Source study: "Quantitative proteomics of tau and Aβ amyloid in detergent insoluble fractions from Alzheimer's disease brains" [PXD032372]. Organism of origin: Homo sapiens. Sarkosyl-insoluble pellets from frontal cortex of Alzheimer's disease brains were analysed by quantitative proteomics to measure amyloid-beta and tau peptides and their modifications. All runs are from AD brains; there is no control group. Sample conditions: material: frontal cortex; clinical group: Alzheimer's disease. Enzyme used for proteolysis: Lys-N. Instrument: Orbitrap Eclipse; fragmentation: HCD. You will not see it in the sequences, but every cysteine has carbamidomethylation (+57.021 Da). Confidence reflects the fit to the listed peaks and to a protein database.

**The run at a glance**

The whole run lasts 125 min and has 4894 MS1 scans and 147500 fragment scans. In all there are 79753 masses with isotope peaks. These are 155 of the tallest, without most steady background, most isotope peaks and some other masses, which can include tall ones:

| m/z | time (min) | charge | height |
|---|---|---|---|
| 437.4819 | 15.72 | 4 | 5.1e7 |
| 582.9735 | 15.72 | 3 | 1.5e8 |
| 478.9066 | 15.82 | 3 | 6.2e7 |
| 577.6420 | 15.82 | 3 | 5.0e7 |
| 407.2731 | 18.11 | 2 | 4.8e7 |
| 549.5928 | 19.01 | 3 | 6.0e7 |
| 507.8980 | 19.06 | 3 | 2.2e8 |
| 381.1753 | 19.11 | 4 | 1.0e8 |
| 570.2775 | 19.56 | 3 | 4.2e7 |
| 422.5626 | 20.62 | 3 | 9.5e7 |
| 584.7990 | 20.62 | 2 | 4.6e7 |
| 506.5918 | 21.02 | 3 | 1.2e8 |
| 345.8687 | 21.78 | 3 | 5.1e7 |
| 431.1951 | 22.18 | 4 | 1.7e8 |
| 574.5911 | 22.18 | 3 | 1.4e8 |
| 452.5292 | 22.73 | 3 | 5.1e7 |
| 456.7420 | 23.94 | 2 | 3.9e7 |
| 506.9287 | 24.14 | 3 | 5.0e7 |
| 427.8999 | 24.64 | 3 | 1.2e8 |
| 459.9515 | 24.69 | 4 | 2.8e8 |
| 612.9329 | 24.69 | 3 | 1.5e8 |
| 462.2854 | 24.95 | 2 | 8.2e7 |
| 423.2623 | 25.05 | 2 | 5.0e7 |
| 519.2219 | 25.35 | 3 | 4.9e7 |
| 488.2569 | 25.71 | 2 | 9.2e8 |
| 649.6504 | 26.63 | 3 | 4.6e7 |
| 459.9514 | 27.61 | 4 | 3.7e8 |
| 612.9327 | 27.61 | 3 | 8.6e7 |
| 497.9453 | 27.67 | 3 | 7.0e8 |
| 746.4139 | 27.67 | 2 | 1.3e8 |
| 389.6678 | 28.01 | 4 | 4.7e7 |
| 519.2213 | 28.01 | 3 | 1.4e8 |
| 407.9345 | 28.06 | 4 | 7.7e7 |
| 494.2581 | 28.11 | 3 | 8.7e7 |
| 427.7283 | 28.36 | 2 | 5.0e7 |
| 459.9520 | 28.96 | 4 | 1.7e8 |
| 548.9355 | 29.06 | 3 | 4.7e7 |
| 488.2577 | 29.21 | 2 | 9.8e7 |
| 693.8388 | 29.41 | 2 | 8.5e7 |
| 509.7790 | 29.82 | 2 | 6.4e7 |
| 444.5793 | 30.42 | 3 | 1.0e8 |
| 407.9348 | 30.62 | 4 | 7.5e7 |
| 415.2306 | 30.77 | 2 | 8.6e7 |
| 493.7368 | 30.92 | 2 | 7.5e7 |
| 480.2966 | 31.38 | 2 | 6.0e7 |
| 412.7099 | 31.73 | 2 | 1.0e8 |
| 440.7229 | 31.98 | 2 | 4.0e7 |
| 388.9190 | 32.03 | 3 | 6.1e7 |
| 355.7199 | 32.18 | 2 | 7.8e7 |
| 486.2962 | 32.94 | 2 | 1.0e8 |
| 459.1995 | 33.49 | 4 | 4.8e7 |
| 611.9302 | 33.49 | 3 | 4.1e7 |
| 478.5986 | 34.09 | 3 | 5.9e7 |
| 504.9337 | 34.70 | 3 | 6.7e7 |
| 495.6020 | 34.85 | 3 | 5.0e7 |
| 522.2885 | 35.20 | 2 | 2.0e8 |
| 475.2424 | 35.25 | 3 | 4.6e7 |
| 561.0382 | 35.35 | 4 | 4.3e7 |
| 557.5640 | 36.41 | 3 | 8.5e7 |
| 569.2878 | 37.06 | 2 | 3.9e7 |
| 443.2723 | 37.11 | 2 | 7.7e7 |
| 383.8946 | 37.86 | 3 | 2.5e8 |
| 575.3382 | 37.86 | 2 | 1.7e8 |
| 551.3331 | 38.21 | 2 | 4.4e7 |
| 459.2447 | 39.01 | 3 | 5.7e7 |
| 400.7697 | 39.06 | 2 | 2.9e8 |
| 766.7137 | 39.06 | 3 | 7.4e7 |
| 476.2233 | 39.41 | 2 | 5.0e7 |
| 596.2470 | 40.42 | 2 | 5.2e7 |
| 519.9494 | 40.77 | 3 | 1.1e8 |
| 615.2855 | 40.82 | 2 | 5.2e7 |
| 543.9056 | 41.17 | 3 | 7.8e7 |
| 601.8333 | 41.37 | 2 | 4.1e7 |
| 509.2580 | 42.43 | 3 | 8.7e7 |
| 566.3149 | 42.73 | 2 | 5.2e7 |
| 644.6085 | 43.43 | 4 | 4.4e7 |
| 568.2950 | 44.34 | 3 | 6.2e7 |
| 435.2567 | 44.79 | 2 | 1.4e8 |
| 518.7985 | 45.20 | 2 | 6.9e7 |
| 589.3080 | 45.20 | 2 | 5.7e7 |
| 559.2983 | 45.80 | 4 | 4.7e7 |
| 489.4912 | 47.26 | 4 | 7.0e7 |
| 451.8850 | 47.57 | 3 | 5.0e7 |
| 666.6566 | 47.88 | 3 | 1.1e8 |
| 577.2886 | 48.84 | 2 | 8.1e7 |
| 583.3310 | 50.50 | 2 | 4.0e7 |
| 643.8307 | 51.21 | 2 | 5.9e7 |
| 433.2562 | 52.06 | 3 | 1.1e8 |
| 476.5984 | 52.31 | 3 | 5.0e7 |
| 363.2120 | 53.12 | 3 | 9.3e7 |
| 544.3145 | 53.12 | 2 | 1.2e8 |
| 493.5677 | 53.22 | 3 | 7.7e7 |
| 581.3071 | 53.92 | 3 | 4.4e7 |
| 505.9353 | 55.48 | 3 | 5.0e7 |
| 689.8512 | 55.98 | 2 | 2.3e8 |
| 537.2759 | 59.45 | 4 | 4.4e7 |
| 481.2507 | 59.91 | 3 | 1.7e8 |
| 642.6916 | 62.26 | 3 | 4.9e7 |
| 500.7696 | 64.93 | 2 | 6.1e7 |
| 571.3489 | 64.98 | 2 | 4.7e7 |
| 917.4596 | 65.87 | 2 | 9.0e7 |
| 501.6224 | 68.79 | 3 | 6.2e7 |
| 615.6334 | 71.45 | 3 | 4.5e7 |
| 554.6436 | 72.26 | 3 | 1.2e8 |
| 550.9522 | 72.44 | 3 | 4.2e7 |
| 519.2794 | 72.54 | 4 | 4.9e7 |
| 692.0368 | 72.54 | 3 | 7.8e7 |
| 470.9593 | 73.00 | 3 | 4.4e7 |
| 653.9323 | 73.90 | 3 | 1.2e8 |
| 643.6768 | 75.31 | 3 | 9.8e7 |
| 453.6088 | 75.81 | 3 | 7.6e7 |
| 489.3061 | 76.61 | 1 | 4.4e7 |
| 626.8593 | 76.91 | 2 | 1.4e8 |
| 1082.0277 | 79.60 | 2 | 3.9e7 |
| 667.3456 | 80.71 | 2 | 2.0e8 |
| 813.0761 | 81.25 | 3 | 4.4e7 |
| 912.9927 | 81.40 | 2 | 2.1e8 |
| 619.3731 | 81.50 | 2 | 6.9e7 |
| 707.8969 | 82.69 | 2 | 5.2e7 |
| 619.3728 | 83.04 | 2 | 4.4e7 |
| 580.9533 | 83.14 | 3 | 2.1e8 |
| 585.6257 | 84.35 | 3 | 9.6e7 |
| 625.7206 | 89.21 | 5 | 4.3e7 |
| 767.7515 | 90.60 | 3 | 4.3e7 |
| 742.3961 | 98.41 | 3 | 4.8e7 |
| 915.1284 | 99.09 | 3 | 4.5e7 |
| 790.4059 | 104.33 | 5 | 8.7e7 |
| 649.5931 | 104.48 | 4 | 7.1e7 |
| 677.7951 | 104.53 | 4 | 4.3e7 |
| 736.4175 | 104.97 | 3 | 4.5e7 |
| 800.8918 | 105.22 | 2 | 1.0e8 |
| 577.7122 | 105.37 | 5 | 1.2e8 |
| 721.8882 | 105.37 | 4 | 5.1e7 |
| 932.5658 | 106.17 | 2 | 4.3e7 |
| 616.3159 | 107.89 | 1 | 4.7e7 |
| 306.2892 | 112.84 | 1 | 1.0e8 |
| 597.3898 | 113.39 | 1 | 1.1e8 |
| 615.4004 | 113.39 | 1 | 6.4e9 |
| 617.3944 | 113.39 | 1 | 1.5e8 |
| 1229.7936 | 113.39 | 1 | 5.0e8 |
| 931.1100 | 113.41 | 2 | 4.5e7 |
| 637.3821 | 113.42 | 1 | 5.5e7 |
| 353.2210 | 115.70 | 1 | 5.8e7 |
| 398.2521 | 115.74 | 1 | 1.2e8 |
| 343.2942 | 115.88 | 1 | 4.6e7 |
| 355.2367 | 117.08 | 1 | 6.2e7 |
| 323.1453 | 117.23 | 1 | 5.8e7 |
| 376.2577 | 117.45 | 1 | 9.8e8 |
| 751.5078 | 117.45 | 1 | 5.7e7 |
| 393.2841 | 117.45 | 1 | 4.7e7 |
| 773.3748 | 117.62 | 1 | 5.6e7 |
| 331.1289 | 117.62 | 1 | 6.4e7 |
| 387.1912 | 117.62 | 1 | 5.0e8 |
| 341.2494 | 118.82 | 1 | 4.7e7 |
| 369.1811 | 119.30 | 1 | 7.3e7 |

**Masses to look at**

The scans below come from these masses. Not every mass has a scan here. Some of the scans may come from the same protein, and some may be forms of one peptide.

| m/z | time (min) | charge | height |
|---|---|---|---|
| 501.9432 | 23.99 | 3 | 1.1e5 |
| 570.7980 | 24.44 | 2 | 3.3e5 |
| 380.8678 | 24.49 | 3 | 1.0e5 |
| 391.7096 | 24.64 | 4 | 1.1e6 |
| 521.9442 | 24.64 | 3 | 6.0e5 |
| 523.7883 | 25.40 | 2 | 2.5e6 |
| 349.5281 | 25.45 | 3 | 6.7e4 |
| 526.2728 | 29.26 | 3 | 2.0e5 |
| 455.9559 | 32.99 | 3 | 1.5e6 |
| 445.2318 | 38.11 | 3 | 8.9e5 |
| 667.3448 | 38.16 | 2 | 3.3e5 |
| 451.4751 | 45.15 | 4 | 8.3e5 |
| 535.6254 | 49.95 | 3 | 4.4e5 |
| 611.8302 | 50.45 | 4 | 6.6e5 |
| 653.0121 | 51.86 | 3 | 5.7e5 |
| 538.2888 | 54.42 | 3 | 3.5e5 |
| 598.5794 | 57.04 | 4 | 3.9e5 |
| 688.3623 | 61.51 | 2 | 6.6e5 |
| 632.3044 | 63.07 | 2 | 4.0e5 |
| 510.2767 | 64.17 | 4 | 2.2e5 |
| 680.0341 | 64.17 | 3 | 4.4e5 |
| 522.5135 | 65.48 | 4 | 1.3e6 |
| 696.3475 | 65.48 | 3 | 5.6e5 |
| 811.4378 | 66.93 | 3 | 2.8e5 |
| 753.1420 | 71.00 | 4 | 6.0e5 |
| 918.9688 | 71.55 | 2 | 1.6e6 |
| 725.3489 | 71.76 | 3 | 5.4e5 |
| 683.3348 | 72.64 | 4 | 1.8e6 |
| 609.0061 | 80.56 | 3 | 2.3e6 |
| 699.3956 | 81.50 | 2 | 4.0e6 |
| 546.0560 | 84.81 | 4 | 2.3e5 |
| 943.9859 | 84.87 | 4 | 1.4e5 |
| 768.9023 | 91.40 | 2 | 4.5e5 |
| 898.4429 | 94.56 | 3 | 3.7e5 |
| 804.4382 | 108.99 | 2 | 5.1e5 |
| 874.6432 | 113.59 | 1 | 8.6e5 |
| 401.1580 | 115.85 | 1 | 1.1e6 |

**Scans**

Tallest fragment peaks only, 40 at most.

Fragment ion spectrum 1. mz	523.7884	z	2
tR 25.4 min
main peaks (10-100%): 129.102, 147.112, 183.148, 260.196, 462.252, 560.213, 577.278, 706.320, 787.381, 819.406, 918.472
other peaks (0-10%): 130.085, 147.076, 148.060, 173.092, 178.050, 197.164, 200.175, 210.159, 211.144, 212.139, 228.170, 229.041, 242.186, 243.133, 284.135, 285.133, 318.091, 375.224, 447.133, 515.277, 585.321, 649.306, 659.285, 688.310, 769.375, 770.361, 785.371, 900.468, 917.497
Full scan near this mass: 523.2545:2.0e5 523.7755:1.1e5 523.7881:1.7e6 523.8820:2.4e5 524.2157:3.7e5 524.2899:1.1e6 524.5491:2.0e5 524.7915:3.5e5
Marked peaks:
y1-H2O 129.102
y7 819.406
y8 918.472
y2 260.196
b7 787.381
y1 147.112
y6 706.320
y4 462.252
y5 577.278
parent-NH3²⁺ 515.277
y1-NH3 130.085
b2 228.170
b8 900.468
y6-H2O 688.310
internal-EDSD 447.133
a2 200.175
y2-H2O 242.186
b7-H2O 769.375
b7-NH3 770.361
b5 585.321
b2-NH3 211.144
internal-LE 243.133
y3 375.224
b2-H2O 210.159
internal-DSD 318.091
Best candidate: KVLEDSDLK
Probability: 0.99
From: Endoplasmic reticulum chaperone BiP (HSPA5, P11021)

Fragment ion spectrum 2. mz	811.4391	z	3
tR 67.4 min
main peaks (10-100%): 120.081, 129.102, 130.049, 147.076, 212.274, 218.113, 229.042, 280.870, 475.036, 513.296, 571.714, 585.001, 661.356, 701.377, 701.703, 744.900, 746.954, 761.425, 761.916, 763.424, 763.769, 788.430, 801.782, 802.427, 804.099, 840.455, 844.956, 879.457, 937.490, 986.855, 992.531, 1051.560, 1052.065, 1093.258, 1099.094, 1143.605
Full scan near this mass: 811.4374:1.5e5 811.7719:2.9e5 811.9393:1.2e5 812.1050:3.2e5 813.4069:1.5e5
Marked peaks:
b20²⁺ 13C 1052.065
b20²⁺ 1051.560
y1 147.076
y2 218.113
y1-NH3 130.049
b18²⁺ 937.490
b22²⁺ 1143.605
b21-H2O²⁺ 1099.094
b10²⁺ 513.296
Best candidate: KAPRM[+15.9949]VLAAAGGVEHQQLLDLAQ
Probability: 0.60
From: Cytochrome b-c1 complex subunit 1, mitochondrial (UQCRC1, P31930), if the peptide is right

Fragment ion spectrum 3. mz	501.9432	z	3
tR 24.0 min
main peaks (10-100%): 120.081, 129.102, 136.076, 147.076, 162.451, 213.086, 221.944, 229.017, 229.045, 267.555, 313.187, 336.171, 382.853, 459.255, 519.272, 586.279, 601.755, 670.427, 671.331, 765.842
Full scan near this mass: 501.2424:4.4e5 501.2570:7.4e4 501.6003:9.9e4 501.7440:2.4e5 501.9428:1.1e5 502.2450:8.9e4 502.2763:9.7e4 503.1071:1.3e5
Marked peaks:
b2²⁺ 129.102
imm. Y 136.076
y4 459.255
y6 671.331
b7 670.427
y6²⁺ 336.171
internal-PSK 313.187
y1 147.076
internal-PD 213.086
Best candidate: KKLASAAYPDPSKQ
Probability: 0.90
From: Tyrosine--tRNA ligase, cytoplasmic (YARS1, P54577)

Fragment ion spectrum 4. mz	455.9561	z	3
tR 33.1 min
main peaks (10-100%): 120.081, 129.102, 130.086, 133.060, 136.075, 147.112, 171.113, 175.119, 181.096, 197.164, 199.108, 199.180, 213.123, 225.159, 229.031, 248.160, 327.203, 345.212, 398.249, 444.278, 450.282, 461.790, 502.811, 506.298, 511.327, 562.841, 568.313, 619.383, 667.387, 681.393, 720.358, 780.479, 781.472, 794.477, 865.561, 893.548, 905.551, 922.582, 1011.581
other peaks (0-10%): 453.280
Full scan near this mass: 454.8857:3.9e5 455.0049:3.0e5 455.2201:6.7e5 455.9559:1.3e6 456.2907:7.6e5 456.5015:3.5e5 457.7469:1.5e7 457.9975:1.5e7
Marked peaks:
y1-H2O 129.102
y3 345.212
y11²⁺ 619.383
y10²⁺ 562.841
y1 147.112
y9²⁺ 506.298
parent-NH3³⁺ 450.282
internal-PRNTVV 667.387
y1-NH3 130.086
b2-NH3 225.159
y2 248.160
y4 444.278
b9²⁺ 511.327
b8 922.582
b8-NH3 905.551
y9 1011.581
y3-H2O 327.203
b8²⁺ 461.790
internal-PT 199.108
b9-NH3²⁺ 502.811
internal-PRNTV 568.313
internal-PT-H2O 181.096
internal-PT-CO 171.113
b8-NH3²⁺ 453.280
Best candidate: KLIPRNTVVPTK
Probability: 0.99
From: Endoplasmic reticulum chaperone BiP (HSPA5, P11021)

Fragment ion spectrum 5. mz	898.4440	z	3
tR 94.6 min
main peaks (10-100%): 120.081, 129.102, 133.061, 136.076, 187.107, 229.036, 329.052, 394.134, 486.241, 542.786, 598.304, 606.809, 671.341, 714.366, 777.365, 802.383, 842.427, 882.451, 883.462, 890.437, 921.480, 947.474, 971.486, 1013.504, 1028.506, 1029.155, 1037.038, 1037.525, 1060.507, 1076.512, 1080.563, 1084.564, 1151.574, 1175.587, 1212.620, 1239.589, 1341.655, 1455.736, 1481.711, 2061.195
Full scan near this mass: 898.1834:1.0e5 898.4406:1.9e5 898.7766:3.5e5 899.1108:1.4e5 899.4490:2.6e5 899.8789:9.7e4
Marked peaks:
b9 971.486
y8 947.474
b10 1084.564
y9 1076.512
imm. Y 136.076
b18²⁺ 1037.038
y10 1239.589
b12 1341.655
b12²⁺ 671.341
y6 777.365
y1 133.061
b11 1212.620
b8 842.427
b18-NH3²⁺ 1028.506
y10-CH4SO 1175.587
y7 890.437
b11²⁺ 606.809
b9²⁺ 486.241
y12 1481.711
y3 394.134
b10²⁺ 542.786
b11-NH3²⁺ 598.304
Best candidate: KGQVLNSDELQELYEGLRLNNM[+15.9949]N
Probability: 0.99
From: Pyridoxal kinase (PDXK, O00764)

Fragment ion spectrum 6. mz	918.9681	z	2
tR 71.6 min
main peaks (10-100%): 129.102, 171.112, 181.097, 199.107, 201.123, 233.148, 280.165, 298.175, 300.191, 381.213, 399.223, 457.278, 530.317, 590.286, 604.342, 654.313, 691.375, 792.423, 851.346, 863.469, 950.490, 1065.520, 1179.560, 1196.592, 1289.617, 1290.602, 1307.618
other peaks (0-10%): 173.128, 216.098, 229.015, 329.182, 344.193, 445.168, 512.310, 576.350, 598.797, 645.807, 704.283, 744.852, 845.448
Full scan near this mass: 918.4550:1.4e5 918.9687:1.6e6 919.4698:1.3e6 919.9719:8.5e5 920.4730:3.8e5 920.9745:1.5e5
Marked peaks:
b12 1307.618
b12²⁺ 654.313
y5 530.317
b5 604.342
b11 1179.560
y2 233.148
internal-PTV-H2O 280.165
b12-NH3 1290.602
b4 457.278
b2-NH3 199.107
b8 863.469
b10 1065.520
b6 691.375
internal-PTVT 399.223
b7 792.423
internal-PTV 298.175
b11²⁺ 590.286
internal-TV 201.123
b12-H2O 1289.617
b9 950.490
b12-NH3²⁺ 645.807
internal-SDNQ 445.168
b3 344.193
a5 576.350
y5-H2O 512.310
internal-SQI 329.182
b8-H2O 845.448
b14-NH3²⁺ 744.852
internal-SQ 216.098
internal-TV-CO 173.128
Best candidate: KSQIFSTASDNQPTVTI
Probability: 0.99
From: Endoplasmic reticulum chaperone BiP (HSPA5, P11021)

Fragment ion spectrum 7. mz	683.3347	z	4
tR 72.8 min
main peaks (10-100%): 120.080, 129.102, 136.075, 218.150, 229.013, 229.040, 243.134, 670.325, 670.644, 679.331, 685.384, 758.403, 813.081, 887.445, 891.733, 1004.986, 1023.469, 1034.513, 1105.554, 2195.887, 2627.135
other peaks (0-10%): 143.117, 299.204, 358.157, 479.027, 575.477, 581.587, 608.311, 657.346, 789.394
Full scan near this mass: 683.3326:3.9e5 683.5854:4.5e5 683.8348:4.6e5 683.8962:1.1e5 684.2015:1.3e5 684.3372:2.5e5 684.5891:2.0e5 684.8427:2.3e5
Marked peaks:
imm. F 120.080
b17³⁺ 670.325
y9 1023.469
y2 218.150
b17²⁺ 1004.986
b6 685.384
b15³⁺ 608.311
b3 299.204
Best candidate: KAVEEKIEWLESHQDADIEDFKA
Probability: 0.90
From: Endoplasmic reticulum chaperone BiP (HSPA5, P11021)

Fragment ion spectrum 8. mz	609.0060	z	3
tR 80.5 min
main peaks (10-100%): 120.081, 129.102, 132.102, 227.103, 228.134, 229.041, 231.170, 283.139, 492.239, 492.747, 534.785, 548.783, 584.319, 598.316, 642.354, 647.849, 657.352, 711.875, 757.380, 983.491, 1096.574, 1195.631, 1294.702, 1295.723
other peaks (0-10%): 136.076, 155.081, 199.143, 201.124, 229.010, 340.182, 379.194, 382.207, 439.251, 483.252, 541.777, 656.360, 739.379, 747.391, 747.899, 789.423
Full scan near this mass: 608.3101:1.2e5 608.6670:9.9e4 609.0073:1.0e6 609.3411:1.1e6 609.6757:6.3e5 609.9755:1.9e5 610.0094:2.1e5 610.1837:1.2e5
Marked peaks:
b10²⁺ 598.316
b9²⁺ 548.783
b6 757.380
b8²⁺ 492.239
b11²⁺ 647.849
b10 1195.631
b9 1096.574
y1 132.102
b12²⁺ 711.875
b8 983.491
internal-VQ 228.134
y2 231.170
b11 1294.702
b5 642.354
internal-PE 227.103
internal-PEIV 439.251
b6²⁺ 379.194
internal-TV 201.124
b14-NH3²⁺ 789.423
internal-VV 199.143
b13²⁺ 13C 747.899
b6-H2O 739.379
b13²⁺ 747.391
Best candidate: KRDIEDPEIVVQATVL
Probability: 0.99
From: Pyridoxal kinase (PDXK, O00764)

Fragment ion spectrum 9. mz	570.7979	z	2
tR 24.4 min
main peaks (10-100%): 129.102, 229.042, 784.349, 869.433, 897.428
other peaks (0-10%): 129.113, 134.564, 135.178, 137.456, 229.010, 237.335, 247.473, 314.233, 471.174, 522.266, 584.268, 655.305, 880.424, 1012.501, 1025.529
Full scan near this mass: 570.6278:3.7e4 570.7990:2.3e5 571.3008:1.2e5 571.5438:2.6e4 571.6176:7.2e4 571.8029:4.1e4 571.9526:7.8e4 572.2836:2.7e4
Marked peaks:
b8 897.428
b7 784.349
a8 869.433
b9 1025.529
b6 655.305
internal-PDEE 471.174
y9 1012.501
Best candidate: KGQPDEELKP
Probability: 0.99
From: Tyrosine--tRNA ligase, cytoplasmic (YARS1, P54577)

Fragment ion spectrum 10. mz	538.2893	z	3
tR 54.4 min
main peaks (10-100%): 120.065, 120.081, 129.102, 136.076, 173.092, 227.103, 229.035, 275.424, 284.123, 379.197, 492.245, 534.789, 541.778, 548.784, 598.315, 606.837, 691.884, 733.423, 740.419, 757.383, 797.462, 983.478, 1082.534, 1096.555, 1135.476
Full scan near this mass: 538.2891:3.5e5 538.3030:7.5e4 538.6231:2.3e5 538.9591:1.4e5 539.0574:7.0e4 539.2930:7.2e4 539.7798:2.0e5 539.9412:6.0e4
Relative to scan 8, this peptide measures about 212.15 Da lighter. Recurring here: scan 8's b6, b6²⁺, b8, b8²⁺, b9, b9²⁺ and b10²⁺.
Marked peaks:
b9²⁺ 548.784
b6 757.383
y1 120.065
b10²⁺ 598.315
b8²⁺ 492.245
b6²⁺ 379.197
y2-H2O 173.092
y10-H2O 1082.534
b9 1096.555
internal-PE 227.103
b8 983.478
Best candidate: KRDIEDPEIVVQAT
Probability: 0.90
From: Pyridoxal kinase (PDXK, O00764)

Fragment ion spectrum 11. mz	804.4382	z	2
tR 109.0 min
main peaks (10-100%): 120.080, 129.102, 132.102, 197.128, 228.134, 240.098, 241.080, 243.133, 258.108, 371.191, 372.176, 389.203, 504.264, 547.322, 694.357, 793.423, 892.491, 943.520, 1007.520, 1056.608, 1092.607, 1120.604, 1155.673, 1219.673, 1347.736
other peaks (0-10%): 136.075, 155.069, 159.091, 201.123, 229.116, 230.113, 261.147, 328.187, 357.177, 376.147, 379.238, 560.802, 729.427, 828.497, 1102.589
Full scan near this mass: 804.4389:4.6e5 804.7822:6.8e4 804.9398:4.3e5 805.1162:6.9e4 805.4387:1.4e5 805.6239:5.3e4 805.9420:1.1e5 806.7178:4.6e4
Marked peaks:
b9 1007.520
b10 1120.604
y2-H2O 243.133
b11 1219.673
y3-H2O 371.191
y1 132.102
b8 892.491
internal-QE 258.108
imm. F 120.080
internal-VQ 228.134
b7 793.423
b9²⁺ 504.264
b11-CH4SO 1155.673
b6 694.357
b10-CH4SO 1056.608
y3 389.203
b5 547.322
b9-CH4SO 943.520
internal-QE-H2O 240.098
a10 1092.607
b12 1347.736
y3-NH3 372.176
internal-QE-CO 230.113
b8-CH4SO 828.497
internal-DI-CO 201.123
internal-VQE 357.177
y2 261.147
b7-CH4SO 729.427
b10²⁺ 560.802
internal-VDI 328.187
internal-DI 229.116
b10-H2O 1102.589
Best candidate: KSFLAM[+15.9949]VVDIVQEL
Probability: 0.99
From: Pyridoxal kinase (PDXK, O00764)

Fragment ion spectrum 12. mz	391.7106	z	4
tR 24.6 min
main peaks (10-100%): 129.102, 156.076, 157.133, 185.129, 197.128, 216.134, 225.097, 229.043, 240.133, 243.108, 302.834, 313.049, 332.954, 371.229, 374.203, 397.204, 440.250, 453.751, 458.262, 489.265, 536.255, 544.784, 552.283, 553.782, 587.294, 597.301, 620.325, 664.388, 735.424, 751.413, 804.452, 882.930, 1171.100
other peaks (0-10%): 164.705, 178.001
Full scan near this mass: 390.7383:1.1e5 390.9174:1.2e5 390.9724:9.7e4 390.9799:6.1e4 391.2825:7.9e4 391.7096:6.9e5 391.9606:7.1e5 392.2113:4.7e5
Marked peaks:
y1 156.076
y7²⁺ 397.204
y8²⁺ 453.751
y2 243.108
y9²⁺ 489.265
y2-H2O 225.097
b4-H2O 440.250
b3 371.229
y10-H2O²⁺ 544.784
y11²⁺ 597.301
b4 458.262
b5 587.294
y8³⁺ 302.834
b2-H2O 240.133
internal-AL-CO 157.133
y10²⁺ 553.782
y5 536.255
internal-AL 185.129
Best candidate: KELSEALTRHGVSH
Probability: 0.99
From: Glycine--tRNA ligase (GARS1, P41250)

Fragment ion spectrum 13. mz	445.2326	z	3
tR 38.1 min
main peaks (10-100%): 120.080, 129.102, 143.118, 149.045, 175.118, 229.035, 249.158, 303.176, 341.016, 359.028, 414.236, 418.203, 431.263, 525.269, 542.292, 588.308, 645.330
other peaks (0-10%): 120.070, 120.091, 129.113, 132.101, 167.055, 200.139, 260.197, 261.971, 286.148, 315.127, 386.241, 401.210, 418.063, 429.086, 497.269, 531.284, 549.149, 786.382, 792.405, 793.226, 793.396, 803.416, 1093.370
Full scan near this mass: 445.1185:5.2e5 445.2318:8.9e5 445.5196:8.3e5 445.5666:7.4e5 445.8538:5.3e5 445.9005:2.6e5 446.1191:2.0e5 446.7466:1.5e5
Marked peaks:
imm. F 120.080
y2 303.176
y6 645.330
b5 542.292
y3 418.203
y5 588.308
b5-NH3 525.269
y1 175.118
b4 414.236
y7 792.405
y4 531.284
b8-NH3 786.382
y2-NH3 286.148
a4 386.241
imm. R 129.113
internal-DAQ 315.127
Best candidate: KVDAQFGGIDQR
Probability: 0.99
From: Tyrosine--tRNA ligase, cytoplasmic (YARS1, P54577)

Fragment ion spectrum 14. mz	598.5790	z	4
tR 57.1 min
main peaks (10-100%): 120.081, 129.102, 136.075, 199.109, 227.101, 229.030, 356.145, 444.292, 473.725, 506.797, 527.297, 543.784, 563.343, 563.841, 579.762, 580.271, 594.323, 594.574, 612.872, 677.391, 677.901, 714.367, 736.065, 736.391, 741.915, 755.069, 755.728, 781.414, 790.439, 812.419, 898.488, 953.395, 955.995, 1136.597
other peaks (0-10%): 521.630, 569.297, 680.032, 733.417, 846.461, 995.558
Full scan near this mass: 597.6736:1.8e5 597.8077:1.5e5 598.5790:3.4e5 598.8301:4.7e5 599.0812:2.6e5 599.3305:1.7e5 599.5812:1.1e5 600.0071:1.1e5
Marked peaks:
y14²⁺ 790.439
y12²⁺ 677.391
y4 444.292
y14³⁺ 527.297
y13²⁺ 741.915
y9²⁺ 506.797
y11²⁺ 612.872
b8 812.419
y21³⁺ 755.069
parent-NH3⁴⁺ 594.323
parent-NH3⁴⁺ 13C 594.574
y10²⁺ 13C 563.841
y10²⁺ 563.343
internal-EP 227.101
internal-EPE 356.145
y16²⁺ 898.488
y20³⁺ 736.065
internal-EP-CO 199.109
y9-NH3 995.558
y18³⁺ 680.032
Best candidate: KGPAKNSEPEEVIPSRLDIRVG
Probability: 0.99
From: Tyrosine--tRNA ligase, cytoplasmic (YARS1, P54577)

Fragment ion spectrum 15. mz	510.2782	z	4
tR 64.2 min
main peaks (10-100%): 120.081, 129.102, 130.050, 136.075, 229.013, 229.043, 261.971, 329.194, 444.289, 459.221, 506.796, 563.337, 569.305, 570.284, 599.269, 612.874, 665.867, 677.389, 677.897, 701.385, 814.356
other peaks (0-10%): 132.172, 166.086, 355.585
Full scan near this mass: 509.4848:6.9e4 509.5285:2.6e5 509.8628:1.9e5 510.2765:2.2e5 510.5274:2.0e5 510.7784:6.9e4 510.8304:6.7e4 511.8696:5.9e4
Relative to scan 14, the neutral mass is about 353.20 Da lighter. Shared peaks include scan 14's y4, y9²⁺, y10²⁺, y11²⁺ and y12²⁺. Shifted by that mass: scan 14's b8 to 459.221 (b4 here).
Marked peaks:
y9²⁺ 506.796
y10²⁺ 563.337
y4 444.289
b4 459.221
y11²⁺ 612.874
y12²⁺ 13C 677.897
b7 814.356
internal-PSRLD 569.305
y12²⁺ 677.389
Best candidate: KNSEPEEVIPSRLDIRVG
Probability: 0.90
From: Tyrosine--tRNA ligase, cytoplasmic (YARS1, P54577)

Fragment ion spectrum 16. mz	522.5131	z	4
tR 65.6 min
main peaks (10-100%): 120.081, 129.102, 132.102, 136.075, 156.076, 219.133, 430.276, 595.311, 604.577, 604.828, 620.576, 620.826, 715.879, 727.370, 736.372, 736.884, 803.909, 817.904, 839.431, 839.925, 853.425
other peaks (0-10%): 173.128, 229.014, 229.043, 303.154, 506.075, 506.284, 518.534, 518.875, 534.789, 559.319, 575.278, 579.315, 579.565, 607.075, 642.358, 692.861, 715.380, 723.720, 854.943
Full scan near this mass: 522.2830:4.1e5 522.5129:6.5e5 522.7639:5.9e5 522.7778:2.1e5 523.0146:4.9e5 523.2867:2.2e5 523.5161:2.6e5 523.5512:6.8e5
Marked peaks:
imm. Y 136.075
b14²⁺ 853.425
b13²⁺ 817.904
y1 132.102
b12-H2O²⁺ 727.370
b12²⁺ 736.372
y2 219.133
b5 642.358
b11²⁺ 692.861
Best candidate: KERIDTRNELESYAYSL
Probability: 0.90
From: Endoplasmic reticulum chaperone BiP (HSPA5, P11021)

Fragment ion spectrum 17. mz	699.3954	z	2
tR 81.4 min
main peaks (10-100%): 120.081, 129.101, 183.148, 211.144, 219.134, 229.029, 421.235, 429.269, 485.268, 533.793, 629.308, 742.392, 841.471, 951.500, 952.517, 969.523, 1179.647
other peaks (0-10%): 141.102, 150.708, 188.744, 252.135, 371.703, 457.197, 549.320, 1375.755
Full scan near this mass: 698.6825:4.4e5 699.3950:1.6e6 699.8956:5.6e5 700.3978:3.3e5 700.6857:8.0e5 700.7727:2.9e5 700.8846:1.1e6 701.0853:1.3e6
Marked peaks:
b8 969.523
b7 841.471
internal-PI-CO 183.148
b6 742.392
internal-PI 211.144
b7²⁺ 421.235
b9²⁺ 533.793
b5 629.308
b10 1179.647
y2 219.134
b8-H2O 951.500
b8²⁺ 485.268
b8-NH3 952.517
y4 429.269
b6²⁺ 371.703
Best candidate: KELEEIVQPIIS
Probability: 0.99
From: Endoplasmic reticulum chaperone BiP (HSPA5, P11021)

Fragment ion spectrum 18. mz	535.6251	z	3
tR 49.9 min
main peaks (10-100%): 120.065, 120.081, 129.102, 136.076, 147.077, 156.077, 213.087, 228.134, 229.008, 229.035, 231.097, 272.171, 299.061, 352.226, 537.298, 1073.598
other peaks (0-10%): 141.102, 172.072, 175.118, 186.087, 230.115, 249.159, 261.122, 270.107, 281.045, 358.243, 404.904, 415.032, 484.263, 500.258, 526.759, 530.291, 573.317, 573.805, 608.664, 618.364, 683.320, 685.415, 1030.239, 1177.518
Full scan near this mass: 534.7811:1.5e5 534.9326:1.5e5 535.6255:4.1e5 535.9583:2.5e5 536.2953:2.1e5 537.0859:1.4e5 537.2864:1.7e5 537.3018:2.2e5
Marked peaks:
y1 120.065
b9²⁺ 537.298
b9 1073.598
y2-NH3 231.097
imm. Y 136.076
internal-IGG 228.134
y2-H2O 230.115
b5 618.364
internal-GGG 172.072
b3 358.243
Best candidate: KTKPYIQVDIGGGQT
Probability: 0.90
From: Endoplasmic reticulum chaperone BiP (HSPA5, P11021)

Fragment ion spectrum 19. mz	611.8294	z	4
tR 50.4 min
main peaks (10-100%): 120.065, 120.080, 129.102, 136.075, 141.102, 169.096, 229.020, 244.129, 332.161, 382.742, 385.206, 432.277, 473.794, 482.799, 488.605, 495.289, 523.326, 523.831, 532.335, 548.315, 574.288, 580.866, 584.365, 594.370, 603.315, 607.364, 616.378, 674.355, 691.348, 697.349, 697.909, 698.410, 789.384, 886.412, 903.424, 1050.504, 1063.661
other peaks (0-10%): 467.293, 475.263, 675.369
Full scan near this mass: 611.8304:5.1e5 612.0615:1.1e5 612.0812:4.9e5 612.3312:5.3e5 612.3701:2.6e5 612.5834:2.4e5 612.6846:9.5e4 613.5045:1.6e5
Marked peaks:
imm. F 120.080
imm. Y 136.075
b2²⁺ 129.102
b10²⁺ 532.335
b12²⁺ 616.378
y8 903.424
y6 674.355
internal-PA 169.096
b10 1063.661
b10-H2O²⁺ 523.326
b9-H2O²⁺ 473.794
y5 603.315
b9²⁺ 482.799
y7 789.384
b13²⁺ 13C 698.410
y9 1050.504
b7²⁺ 382.742
b13²⁺ 697.909
internal-PA-CO 141.102
y1 120.065
y8-NH3 886.412
internal-PAY 332.161
b12-H2O²⁺ 607.364
b11²⁺ 580.866
b5 594.370
b8²⁺ 432.277
y4 475.263
Best candidate: KKVTHAVVTVPAYFNDAQRQAT
Probability: 0.99
From: Endoplasmic reticulum chaperone BiP (HSPA5, P11021)

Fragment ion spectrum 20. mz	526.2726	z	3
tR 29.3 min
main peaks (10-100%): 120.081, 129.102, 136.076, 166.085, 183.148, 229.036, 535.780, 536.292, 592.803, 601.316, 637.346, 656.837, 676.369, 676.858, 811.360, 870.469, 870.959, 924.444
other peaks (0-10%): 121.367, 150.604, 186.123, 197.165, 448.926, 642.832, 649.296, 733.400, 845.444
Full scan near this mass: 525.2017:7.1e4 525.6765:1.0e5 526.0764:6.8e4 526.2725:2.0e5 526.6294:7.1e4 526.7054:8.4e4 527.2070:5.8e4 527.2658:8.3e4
Marked peaks:
imm. F 120.081
b11²⁺ 656.837
y1 166.085
b10²⁺ 592.803
b9²⁺ 535.780
Best candidate: KAVQEERTQNQVF
Probability: 0.90
From: Calcium-binding and coiled-coil domain-containing protein 1 (CALCOCO1, Q9P1Z2)

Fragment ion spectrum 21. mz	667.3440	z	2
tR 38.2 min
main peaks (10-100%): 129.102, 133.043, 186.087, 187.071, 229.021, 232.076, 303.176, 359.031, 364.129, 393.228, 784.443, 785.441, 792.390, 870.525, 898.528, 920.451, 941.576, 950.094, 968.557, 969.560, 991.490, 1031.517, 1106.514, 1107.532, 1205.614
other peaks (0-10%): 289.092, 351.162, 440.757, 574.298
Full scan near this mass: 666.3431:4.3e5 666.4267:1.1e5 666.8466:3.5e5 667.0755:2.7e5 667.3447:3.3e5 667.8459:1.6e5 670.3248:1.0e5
Marked peaks:
y2 303.176
y10 1106.514
b10 1031.517
y8 920.451
y9 991.490
y7 792.390
Best candidate: KVDAQFGGIDQR
Probability: 0.99
From: Tyrosine--tRNA ligase, cytoplasmic (YARS1, P54577)

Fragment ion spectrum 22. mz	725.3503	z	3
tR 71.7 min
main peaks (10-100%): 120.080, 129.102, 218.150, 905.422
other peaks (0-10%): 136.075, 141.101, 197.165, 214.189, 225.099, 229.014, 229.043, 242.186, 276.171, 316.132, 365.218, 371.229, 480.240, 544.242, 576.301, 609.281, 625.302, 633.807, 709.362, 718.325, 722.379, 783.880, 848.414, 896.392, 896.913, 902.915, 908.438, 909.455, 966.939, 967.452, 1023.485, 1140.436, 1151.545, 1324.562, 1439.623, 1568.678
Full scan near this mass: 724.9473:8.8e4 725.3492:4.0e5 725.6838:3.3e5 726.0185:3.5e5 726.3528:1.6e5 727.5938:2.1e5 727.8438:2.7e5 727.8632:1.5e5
Marked peaks:
imm. F 120.080
y2 218.150
b15²⁺ 905.422
y3 365.218
y17²⁺ 1023.485
y16²⁺ 966.939
b12-NH3²⁺ 718.325
b10²⁺ 633.807
b15-NH3²⁺ 896.913
b2 242.186
y5 609.281
y4 480.240
b3 371.229
a2 214.189
y8 908.438
y6 722.379
b9²⁺ 576.301
b10-NH3²⁺ 625.302
Best candidate: KIEWLESHQDADIEDFKA
Probability: 0.99
From: Endoplasmic reticulum chaperone BiP (HSPA5, P11021)

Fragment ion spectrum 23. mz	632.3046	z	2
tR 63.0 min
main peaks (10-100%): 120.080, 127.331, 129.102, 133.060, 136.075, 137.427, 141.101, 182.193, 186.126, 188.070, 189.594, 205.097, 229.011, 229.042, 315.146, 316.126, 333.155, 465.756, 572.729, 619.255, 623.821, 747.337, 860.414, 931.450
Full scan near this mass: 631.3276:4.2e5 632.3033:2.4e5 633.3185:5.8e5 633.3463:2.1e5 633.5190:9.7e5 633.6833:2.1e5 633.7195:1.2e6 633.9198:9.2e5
Marked peaks:
b6 747.337
y2-NH3 316.126
b7 860.414
y1 205.097
b8 931.450
y2-H2O 315.146
y2 333.155
Best candidate: KISEECIAQW
Probability: 0.90
From: Tyrosine--tRNA ligase, cytoplasmic (YARS1, P54577)

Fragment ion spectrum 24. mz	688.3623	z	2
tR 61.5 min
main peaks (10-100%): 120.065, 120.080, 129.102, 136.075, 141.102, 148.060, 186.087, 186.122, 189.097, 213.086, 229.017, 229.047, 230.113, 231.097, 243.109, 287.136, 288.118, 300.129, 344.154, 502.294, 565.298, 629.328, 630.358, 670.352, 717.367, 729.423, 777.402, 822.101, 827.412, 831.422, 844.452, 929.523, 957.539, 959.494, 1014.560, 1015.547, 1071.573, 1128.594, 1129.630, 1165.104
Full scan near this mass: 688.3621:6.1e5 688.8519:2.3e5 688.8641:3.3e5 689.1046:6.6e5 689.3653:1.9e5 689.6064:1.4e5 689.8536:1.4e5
Marked peaks:
b7 844.452
b8 957.539
imm. Y 136.075
b9 1014.560
b11 1128.594
b10 1071.573
internal-GQ 186.087
b4 502.294
y2-NH3 231.097
internal-GGGQ 300.129
y2-H2O 230.113
y3-NH3 288.118
b6 729.423
y1 120.065
y4-H2O 344.154
y3-H2O 287.136
b5 630.358
internal-GGQ 243.109
Best candidate: KPYIQVDIGGGQT
Probability: 0.99
From: Endoplasmic reticulum chaperone BiP (HSPA5, P11021)

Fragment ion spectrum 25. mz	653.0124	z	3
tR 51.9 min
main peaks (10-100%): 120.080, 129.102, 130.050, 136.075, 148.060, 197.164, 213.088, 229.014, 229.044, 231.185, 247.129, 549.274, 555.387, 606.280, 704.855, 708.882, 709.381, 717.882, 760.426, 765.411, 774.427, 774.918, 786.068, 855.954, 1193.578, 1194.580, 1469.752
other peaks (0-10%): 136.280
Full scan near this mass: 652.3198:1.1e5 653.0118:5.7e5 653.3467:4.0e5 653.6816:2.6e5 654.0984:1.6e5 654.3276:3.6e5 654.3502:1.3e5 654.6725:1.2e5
Marked peaks:
imm. Y 136.075
y1 148.060
b14²⁺ 774.427
y2 247.129
b13²⁺ 717.882
b15²⁺ 855.954
b14-H2O²⁺ 765.411
b13-NH3²⁺ 709.381
y1-H2O 130.050
b13-H2O²⁺ 708.882
b5 555.387
internal-PD 213.088
Best candidate: KIITVEKHPDADSLYVE
Probability: 0.90
From: Tyrosine--tRNA ligase, cytoplasmic (YARS1, P54577)

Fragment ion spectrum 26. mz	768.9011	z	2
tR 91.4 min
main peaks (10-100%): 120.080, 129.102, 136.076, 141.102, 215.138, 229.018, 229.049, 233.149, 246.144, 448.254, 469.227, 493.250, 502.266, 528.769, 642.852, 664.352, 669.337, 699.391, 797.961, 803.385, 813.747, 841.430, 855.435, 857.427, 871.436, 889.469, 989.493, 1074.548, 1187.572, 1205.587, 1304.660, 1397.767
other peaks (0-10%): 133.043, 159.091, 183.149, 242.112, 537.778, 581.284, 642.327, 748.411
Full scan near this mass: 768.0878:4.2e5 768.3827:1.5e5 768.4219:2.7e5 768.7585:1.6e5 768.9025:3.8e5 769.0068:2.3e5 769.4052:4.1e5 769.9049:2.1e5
Marked peaks:
b11 1205.587
imm. F 120.080
b10 1074.548
b12 1304.660
y2 233.149
b9-H2O²⁺ 493.250
b11-H2O 1187.572
y2-H2O 215.138
b4 448.254
b10-H2O²⁺ 528.769
b7 803.385
internal-PEEI 469.227
b9²⁺ 502.266
b10²⁺ 537.778
Best candidate: KTFAPEEISAMVLT
Probability: 0.90
From: Endoplasmic reticulum chaperone BiP (HSPA5, P11021)

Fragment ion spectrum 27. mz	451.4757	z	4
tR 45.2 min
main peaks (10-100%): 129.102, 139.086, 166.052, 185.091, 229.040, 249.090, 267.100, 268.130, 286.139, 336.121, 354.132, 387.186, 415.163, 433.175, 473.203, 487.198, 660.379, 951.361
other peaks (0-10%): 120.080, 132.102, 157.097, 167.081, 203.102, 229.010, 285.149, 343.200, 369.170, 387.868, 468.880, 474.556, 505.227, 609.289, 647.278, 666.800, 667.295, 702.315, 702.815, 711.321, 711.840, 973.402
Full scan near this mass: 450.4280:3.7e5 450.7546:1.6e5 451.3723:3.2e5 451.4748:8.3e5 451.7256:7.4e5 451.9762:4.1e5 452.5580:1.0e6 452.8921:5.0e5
Marked peaks:
y10²⁺ 609.289
b12²⁺ 711.321
b12-NH3²⁺ 702.815
y1 132.102
b5-NH3²⁺ 285.149
b12³⁺ 474.556
imm. F 120.080
b3 343.200
y11²⁺ 666.800
b12-H2O²⁺ 702.315
Best candidate: KDVKN[+0.9840]GECFRADHLL
Probability: 0.90
From: Glycine--tRNA ligase (GARS1, P41250)

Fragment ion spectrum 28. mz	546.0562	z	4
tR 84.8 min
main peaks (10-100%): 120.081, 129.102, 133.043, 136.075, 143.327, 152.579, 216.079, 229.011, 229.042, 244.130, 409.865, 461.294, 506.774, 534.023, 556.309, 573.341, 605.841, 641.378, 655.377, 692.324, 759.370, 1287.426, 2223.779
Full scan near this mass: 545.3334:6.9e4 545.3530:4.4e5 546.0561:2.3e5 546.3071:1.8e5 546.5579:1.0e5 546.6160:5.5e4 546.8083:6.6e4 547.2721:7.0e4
Marked peaks:
b10²⁺ 605.841
b9²⁺ 556.309
b11²⁺ 655.377
y2 244.130
imm. C(cam) 133.043
b8²⁺ 506.774
Best candidate: KEELQDRLVVVLCNLKPQ
Probability: 0.90
From: Tyrosine--tRNA ligase, cytoplasmic (YARS1, P54577)

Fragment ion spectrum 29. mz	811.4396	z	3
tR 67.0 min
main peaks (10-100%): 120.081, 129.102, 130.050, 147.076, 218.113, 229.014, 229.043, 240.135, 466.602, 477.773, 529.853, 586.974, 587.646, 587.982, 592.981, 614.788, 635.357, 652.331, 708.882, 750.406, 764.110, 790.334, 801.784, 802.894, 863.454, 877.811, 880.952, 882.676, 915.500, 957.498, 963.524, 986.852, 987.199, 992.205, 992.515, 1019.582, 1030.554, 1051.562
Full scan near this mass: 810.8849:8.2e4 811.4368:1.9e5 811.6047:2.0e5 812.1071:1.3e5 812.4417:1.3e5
Marked peaks:
y1 147.076
b20²⁺ 1051.562
b17²⁺ 880.952
y1-NH3 130.050
y2 218.113
b9²⁺ 477.773
Best candidate: KAPRM[+15.9949]VLAAAGGVEHQQLLDLAQ
Probability: 0.60
From: Cytochrome b-c1 complex subunit 1, mitochondrial (UQCRC1, P31930), if the peptide is right

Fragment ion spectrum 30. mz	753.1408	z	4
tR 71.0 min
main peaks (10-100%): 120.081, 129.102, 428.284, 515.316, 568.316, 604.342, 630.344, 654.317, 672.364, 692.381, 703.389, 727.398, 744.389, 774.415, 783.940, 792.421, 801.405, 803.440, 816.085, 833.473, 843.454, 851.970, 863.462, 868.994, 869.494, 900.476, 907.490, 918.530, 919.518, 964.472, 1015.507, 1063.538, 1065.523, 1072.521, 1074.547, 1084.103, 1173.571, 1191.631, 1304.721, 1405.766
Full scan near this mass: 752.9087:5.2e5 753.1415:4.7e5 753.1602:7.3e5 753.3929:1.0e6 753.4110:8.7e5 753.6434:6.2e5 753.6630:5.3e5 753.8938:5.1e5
Compared with scan 6, the neutral mass is about 1172.61 Da heavier. Recurring here: scan 6's b5, b7, b8, b10 and b12²⁺. Moved by the same mass: scan 6's y2 to 1405.766 (y12 here).
Marked peaks:
y15²⁺ 851.970
y8 964.472
b10 1065.523
y9 1063.538
y10 1191.631
y15-NH3²⁺ 843.454
y15³⁺ 568.316
imm. F 120.081
b7 792.421
y16-NH3²⁺ 907.490
b5 604.342
y7 801.405
y6 672.364
y14²⁺ 803.440
b8 863.462
y12²⁺ 703.389
y12 1405.766
y11 1304.721
b7-H2O 774.415
b12²⁺ 654.317
Best candidate: KSQIFSTASDNQPTVTIKVYEGERPLT
Probability: 0.99
From: Endoplasmic reticulum chaperone BiP (HSPA5, P11021)
Likely co-fragmented peptide: KLIIVEGCQRQGAIVAVTGDGVNDSPALK/4 at m/z 752.91, with y4 428.284, y5 515.316, y6 630.344, y7 744.389, y9 900.476, y10 1015.507, y11 1072.521, y12 1173.571

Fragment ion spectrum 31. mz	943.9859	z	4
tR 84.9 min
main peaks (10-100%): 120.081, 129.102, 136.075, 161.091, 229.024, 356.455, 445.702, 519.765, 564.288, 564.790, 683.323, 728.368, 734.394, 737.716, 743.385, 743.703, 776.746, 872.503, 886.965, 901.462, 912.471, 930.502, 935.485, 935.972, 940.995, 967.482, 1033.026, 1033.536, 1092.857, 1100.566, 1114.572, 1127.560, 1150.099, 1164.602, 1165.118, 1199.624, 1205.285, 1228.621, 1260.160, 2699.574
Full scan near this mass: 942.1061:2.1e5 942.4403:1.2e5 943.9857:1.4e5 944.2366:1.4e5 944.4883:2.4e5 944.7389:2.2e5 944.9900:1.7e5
Marked peaks:
y11 1127.560
b20²⁺ 1114.572
b22²⁺ 1199.624
imm. F 120.081
imm. Y 136.075
b19²⁺ 13C 1033.536
b17²⁺ 940.995
y12 1228.621
y11²⁺ 13C 564.790
b19²⁺ 1033.026
b20³⁺ 743.385
y11²⁺ 564.288
y9 901.462
y2 161.091
Best candidate: KN[+0.9840]GRVEIIANDQGNRITPSYVAFTPEGERLIGDAA
Probability: 0.35
Competing matches: KNGRVEIIAN[+0.9840]DQGNRITPSYVAFTPEGERLIGDAA [0.05]; KNGRVEIIANDQGN[+0.9840]RITPSYVAFTPEGERLIGDAA [0.05]
From: Endoplasmic reticulum chaperone BiP (HSPA5, P11021), if the peptide is right

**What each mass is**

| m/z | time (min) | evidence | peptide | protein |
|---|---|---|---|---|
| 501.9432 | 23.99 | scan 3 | KKLASAAYPDPSKQ | YARS1 |
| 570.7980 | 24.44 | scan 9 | KGQPDEELKP | YARS1 |
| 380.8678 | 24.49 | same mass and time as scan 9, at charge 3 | KGQPDEELKP | YARS1 |
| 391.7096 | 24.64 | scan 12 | KELSEALTRHGVSH | GARS1 |
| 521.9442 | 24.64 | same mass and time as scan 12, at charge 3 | KELSEALTRHGVSH | GARS1 |
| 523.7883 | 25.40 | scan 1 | KVLEDSDLK | HSPA5 |
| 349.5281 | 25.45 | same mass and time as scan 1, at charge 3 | KVLEDSDLK | HSPA5 |
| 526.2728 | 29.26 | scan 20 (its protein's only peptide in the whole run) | KAVQEERTQNQVF | CALCOCO1 (rests on one peptide) |
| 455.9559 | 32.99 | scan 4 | KLIPRNTVVPTK | HSPA5 |
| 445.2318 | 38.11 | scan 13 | KVDAQFGGIDQR | YARS1 |
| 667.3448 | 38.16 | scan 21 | KVDAQFGGIDQR | YARS1 |
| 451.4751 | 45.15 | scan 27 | KDVKN[+0.9840]GECFRADHLL | GARS1 |
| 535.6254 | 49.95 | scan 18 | KTKPYIQVDIGGGQT | HSPA5 |
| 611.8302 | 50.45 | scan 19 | KKVTHAVVTVPAYFNDAQRQAT | HSPA5 |
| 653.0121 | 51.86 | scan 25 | KIITVEKHPDADSLYVE | YARS1 |
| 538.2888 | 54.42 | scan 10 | KRDIEDPEIVVQAT | PDXK |
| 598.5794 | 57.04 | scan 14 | KGPAKNSEPEEVIPSRLDIRVG | YARS1 |
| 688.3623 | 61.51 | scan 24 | KPYIQVDIGGGQT | HSPA5 |
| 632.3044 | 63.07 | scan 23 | KISEECIAQW | YARS1 |
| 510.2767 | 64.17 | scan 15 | KNSEPEEVIPSRLDIRVG | YARS1 |
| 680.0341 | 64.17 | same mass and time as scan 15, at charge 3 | KNSEPEEVIPSRLDIRVG | YARS1 |
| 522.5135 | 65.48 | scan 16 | KERIDTRNELESYAYSL | HSPA5 |
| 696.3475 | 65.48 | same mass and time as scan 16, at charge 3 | KERIDTRNELESYAYSL | HSPA5 |
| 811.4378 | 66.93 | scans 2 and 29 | KAPRM[+15.9949]VLAAAGGVEHQQLLDLAQ (uncertain) | UQCRC1, if the peptide is right |
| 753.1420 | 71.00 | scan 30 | KSQIFSTASDNQPTVTIKVYEGERPLT | HSPA5 |
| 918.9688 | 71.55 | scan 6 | KSQIFSTASDNQPTVTI | HSPA5 |
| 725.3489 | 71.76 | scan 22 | KIEWLESHQDADIEDFKA | HSPA5 |
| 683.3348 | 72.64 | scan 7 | KAVEEKIEWLESHQDADIEDFKA | HSPA5 |
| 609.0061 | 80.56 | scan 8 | KRDIEDPEIVVQATVL | PDXK |
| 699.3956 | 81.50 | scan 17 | KELEEIVQPIIS | HSPA5 |
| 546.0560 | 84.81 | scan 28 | KEELQDRLVVVLCNLKPQ | YARS1 |
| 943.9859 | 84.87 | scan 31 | KN[+0.9840]GRVEIIANDQGNRITPSYVAFTPEGERLIGDAA (only a guess) | HSPA5, if the peptide is right |
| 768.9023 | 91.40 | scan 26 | KTFAPEEISAMVLT | HSPA5 |
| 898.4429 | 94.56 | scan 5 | KGQVLNSDELQELYEGLRLNNM[+15.9949]N | PDXK |
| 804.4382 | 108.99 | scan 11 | KSFLAM[+15.9949]VVDIVQEL | PDXK |
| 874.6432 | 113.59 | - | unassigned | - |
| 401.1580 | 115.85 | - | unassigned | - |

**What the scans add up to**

- Scans 1, 4, 6, 7, 16, 17, 18, 19, 22, 24, 26 and 30: 12 peptides of Endoplasmic reticulum chaperone BiP (HSPA5, P11021). These scans cover residues 123-151, 163-184, 344-352, 435-473, 556-572, 596-618 and 621-632 of its 654 residues. Scan 31 may belong here too.
- Scans 3, 9, 13, 14, 15, 21, 23, 25 and 28: 8 peptides of Tyrosine--tRNA ligase, cytoplasmic (YARS1, P54577). These scans cover residues 178-189, 334-347, 352-390, 412-429, 474-483 and 496-505 of its 528 residues.
- Scans 5, 8, 10 and 11: 4 peptides of Pyridoxal kinase (PDXK, O00764). These scans cover residues 53-75, 88-101 and 297-312 of its 312 residues.
- Scans 12 and 27: 2 peptides of Glycine--tRNA ligase (GARS1, P41250). These scans cover residues 204-218 and 632-645 of its 739 residues.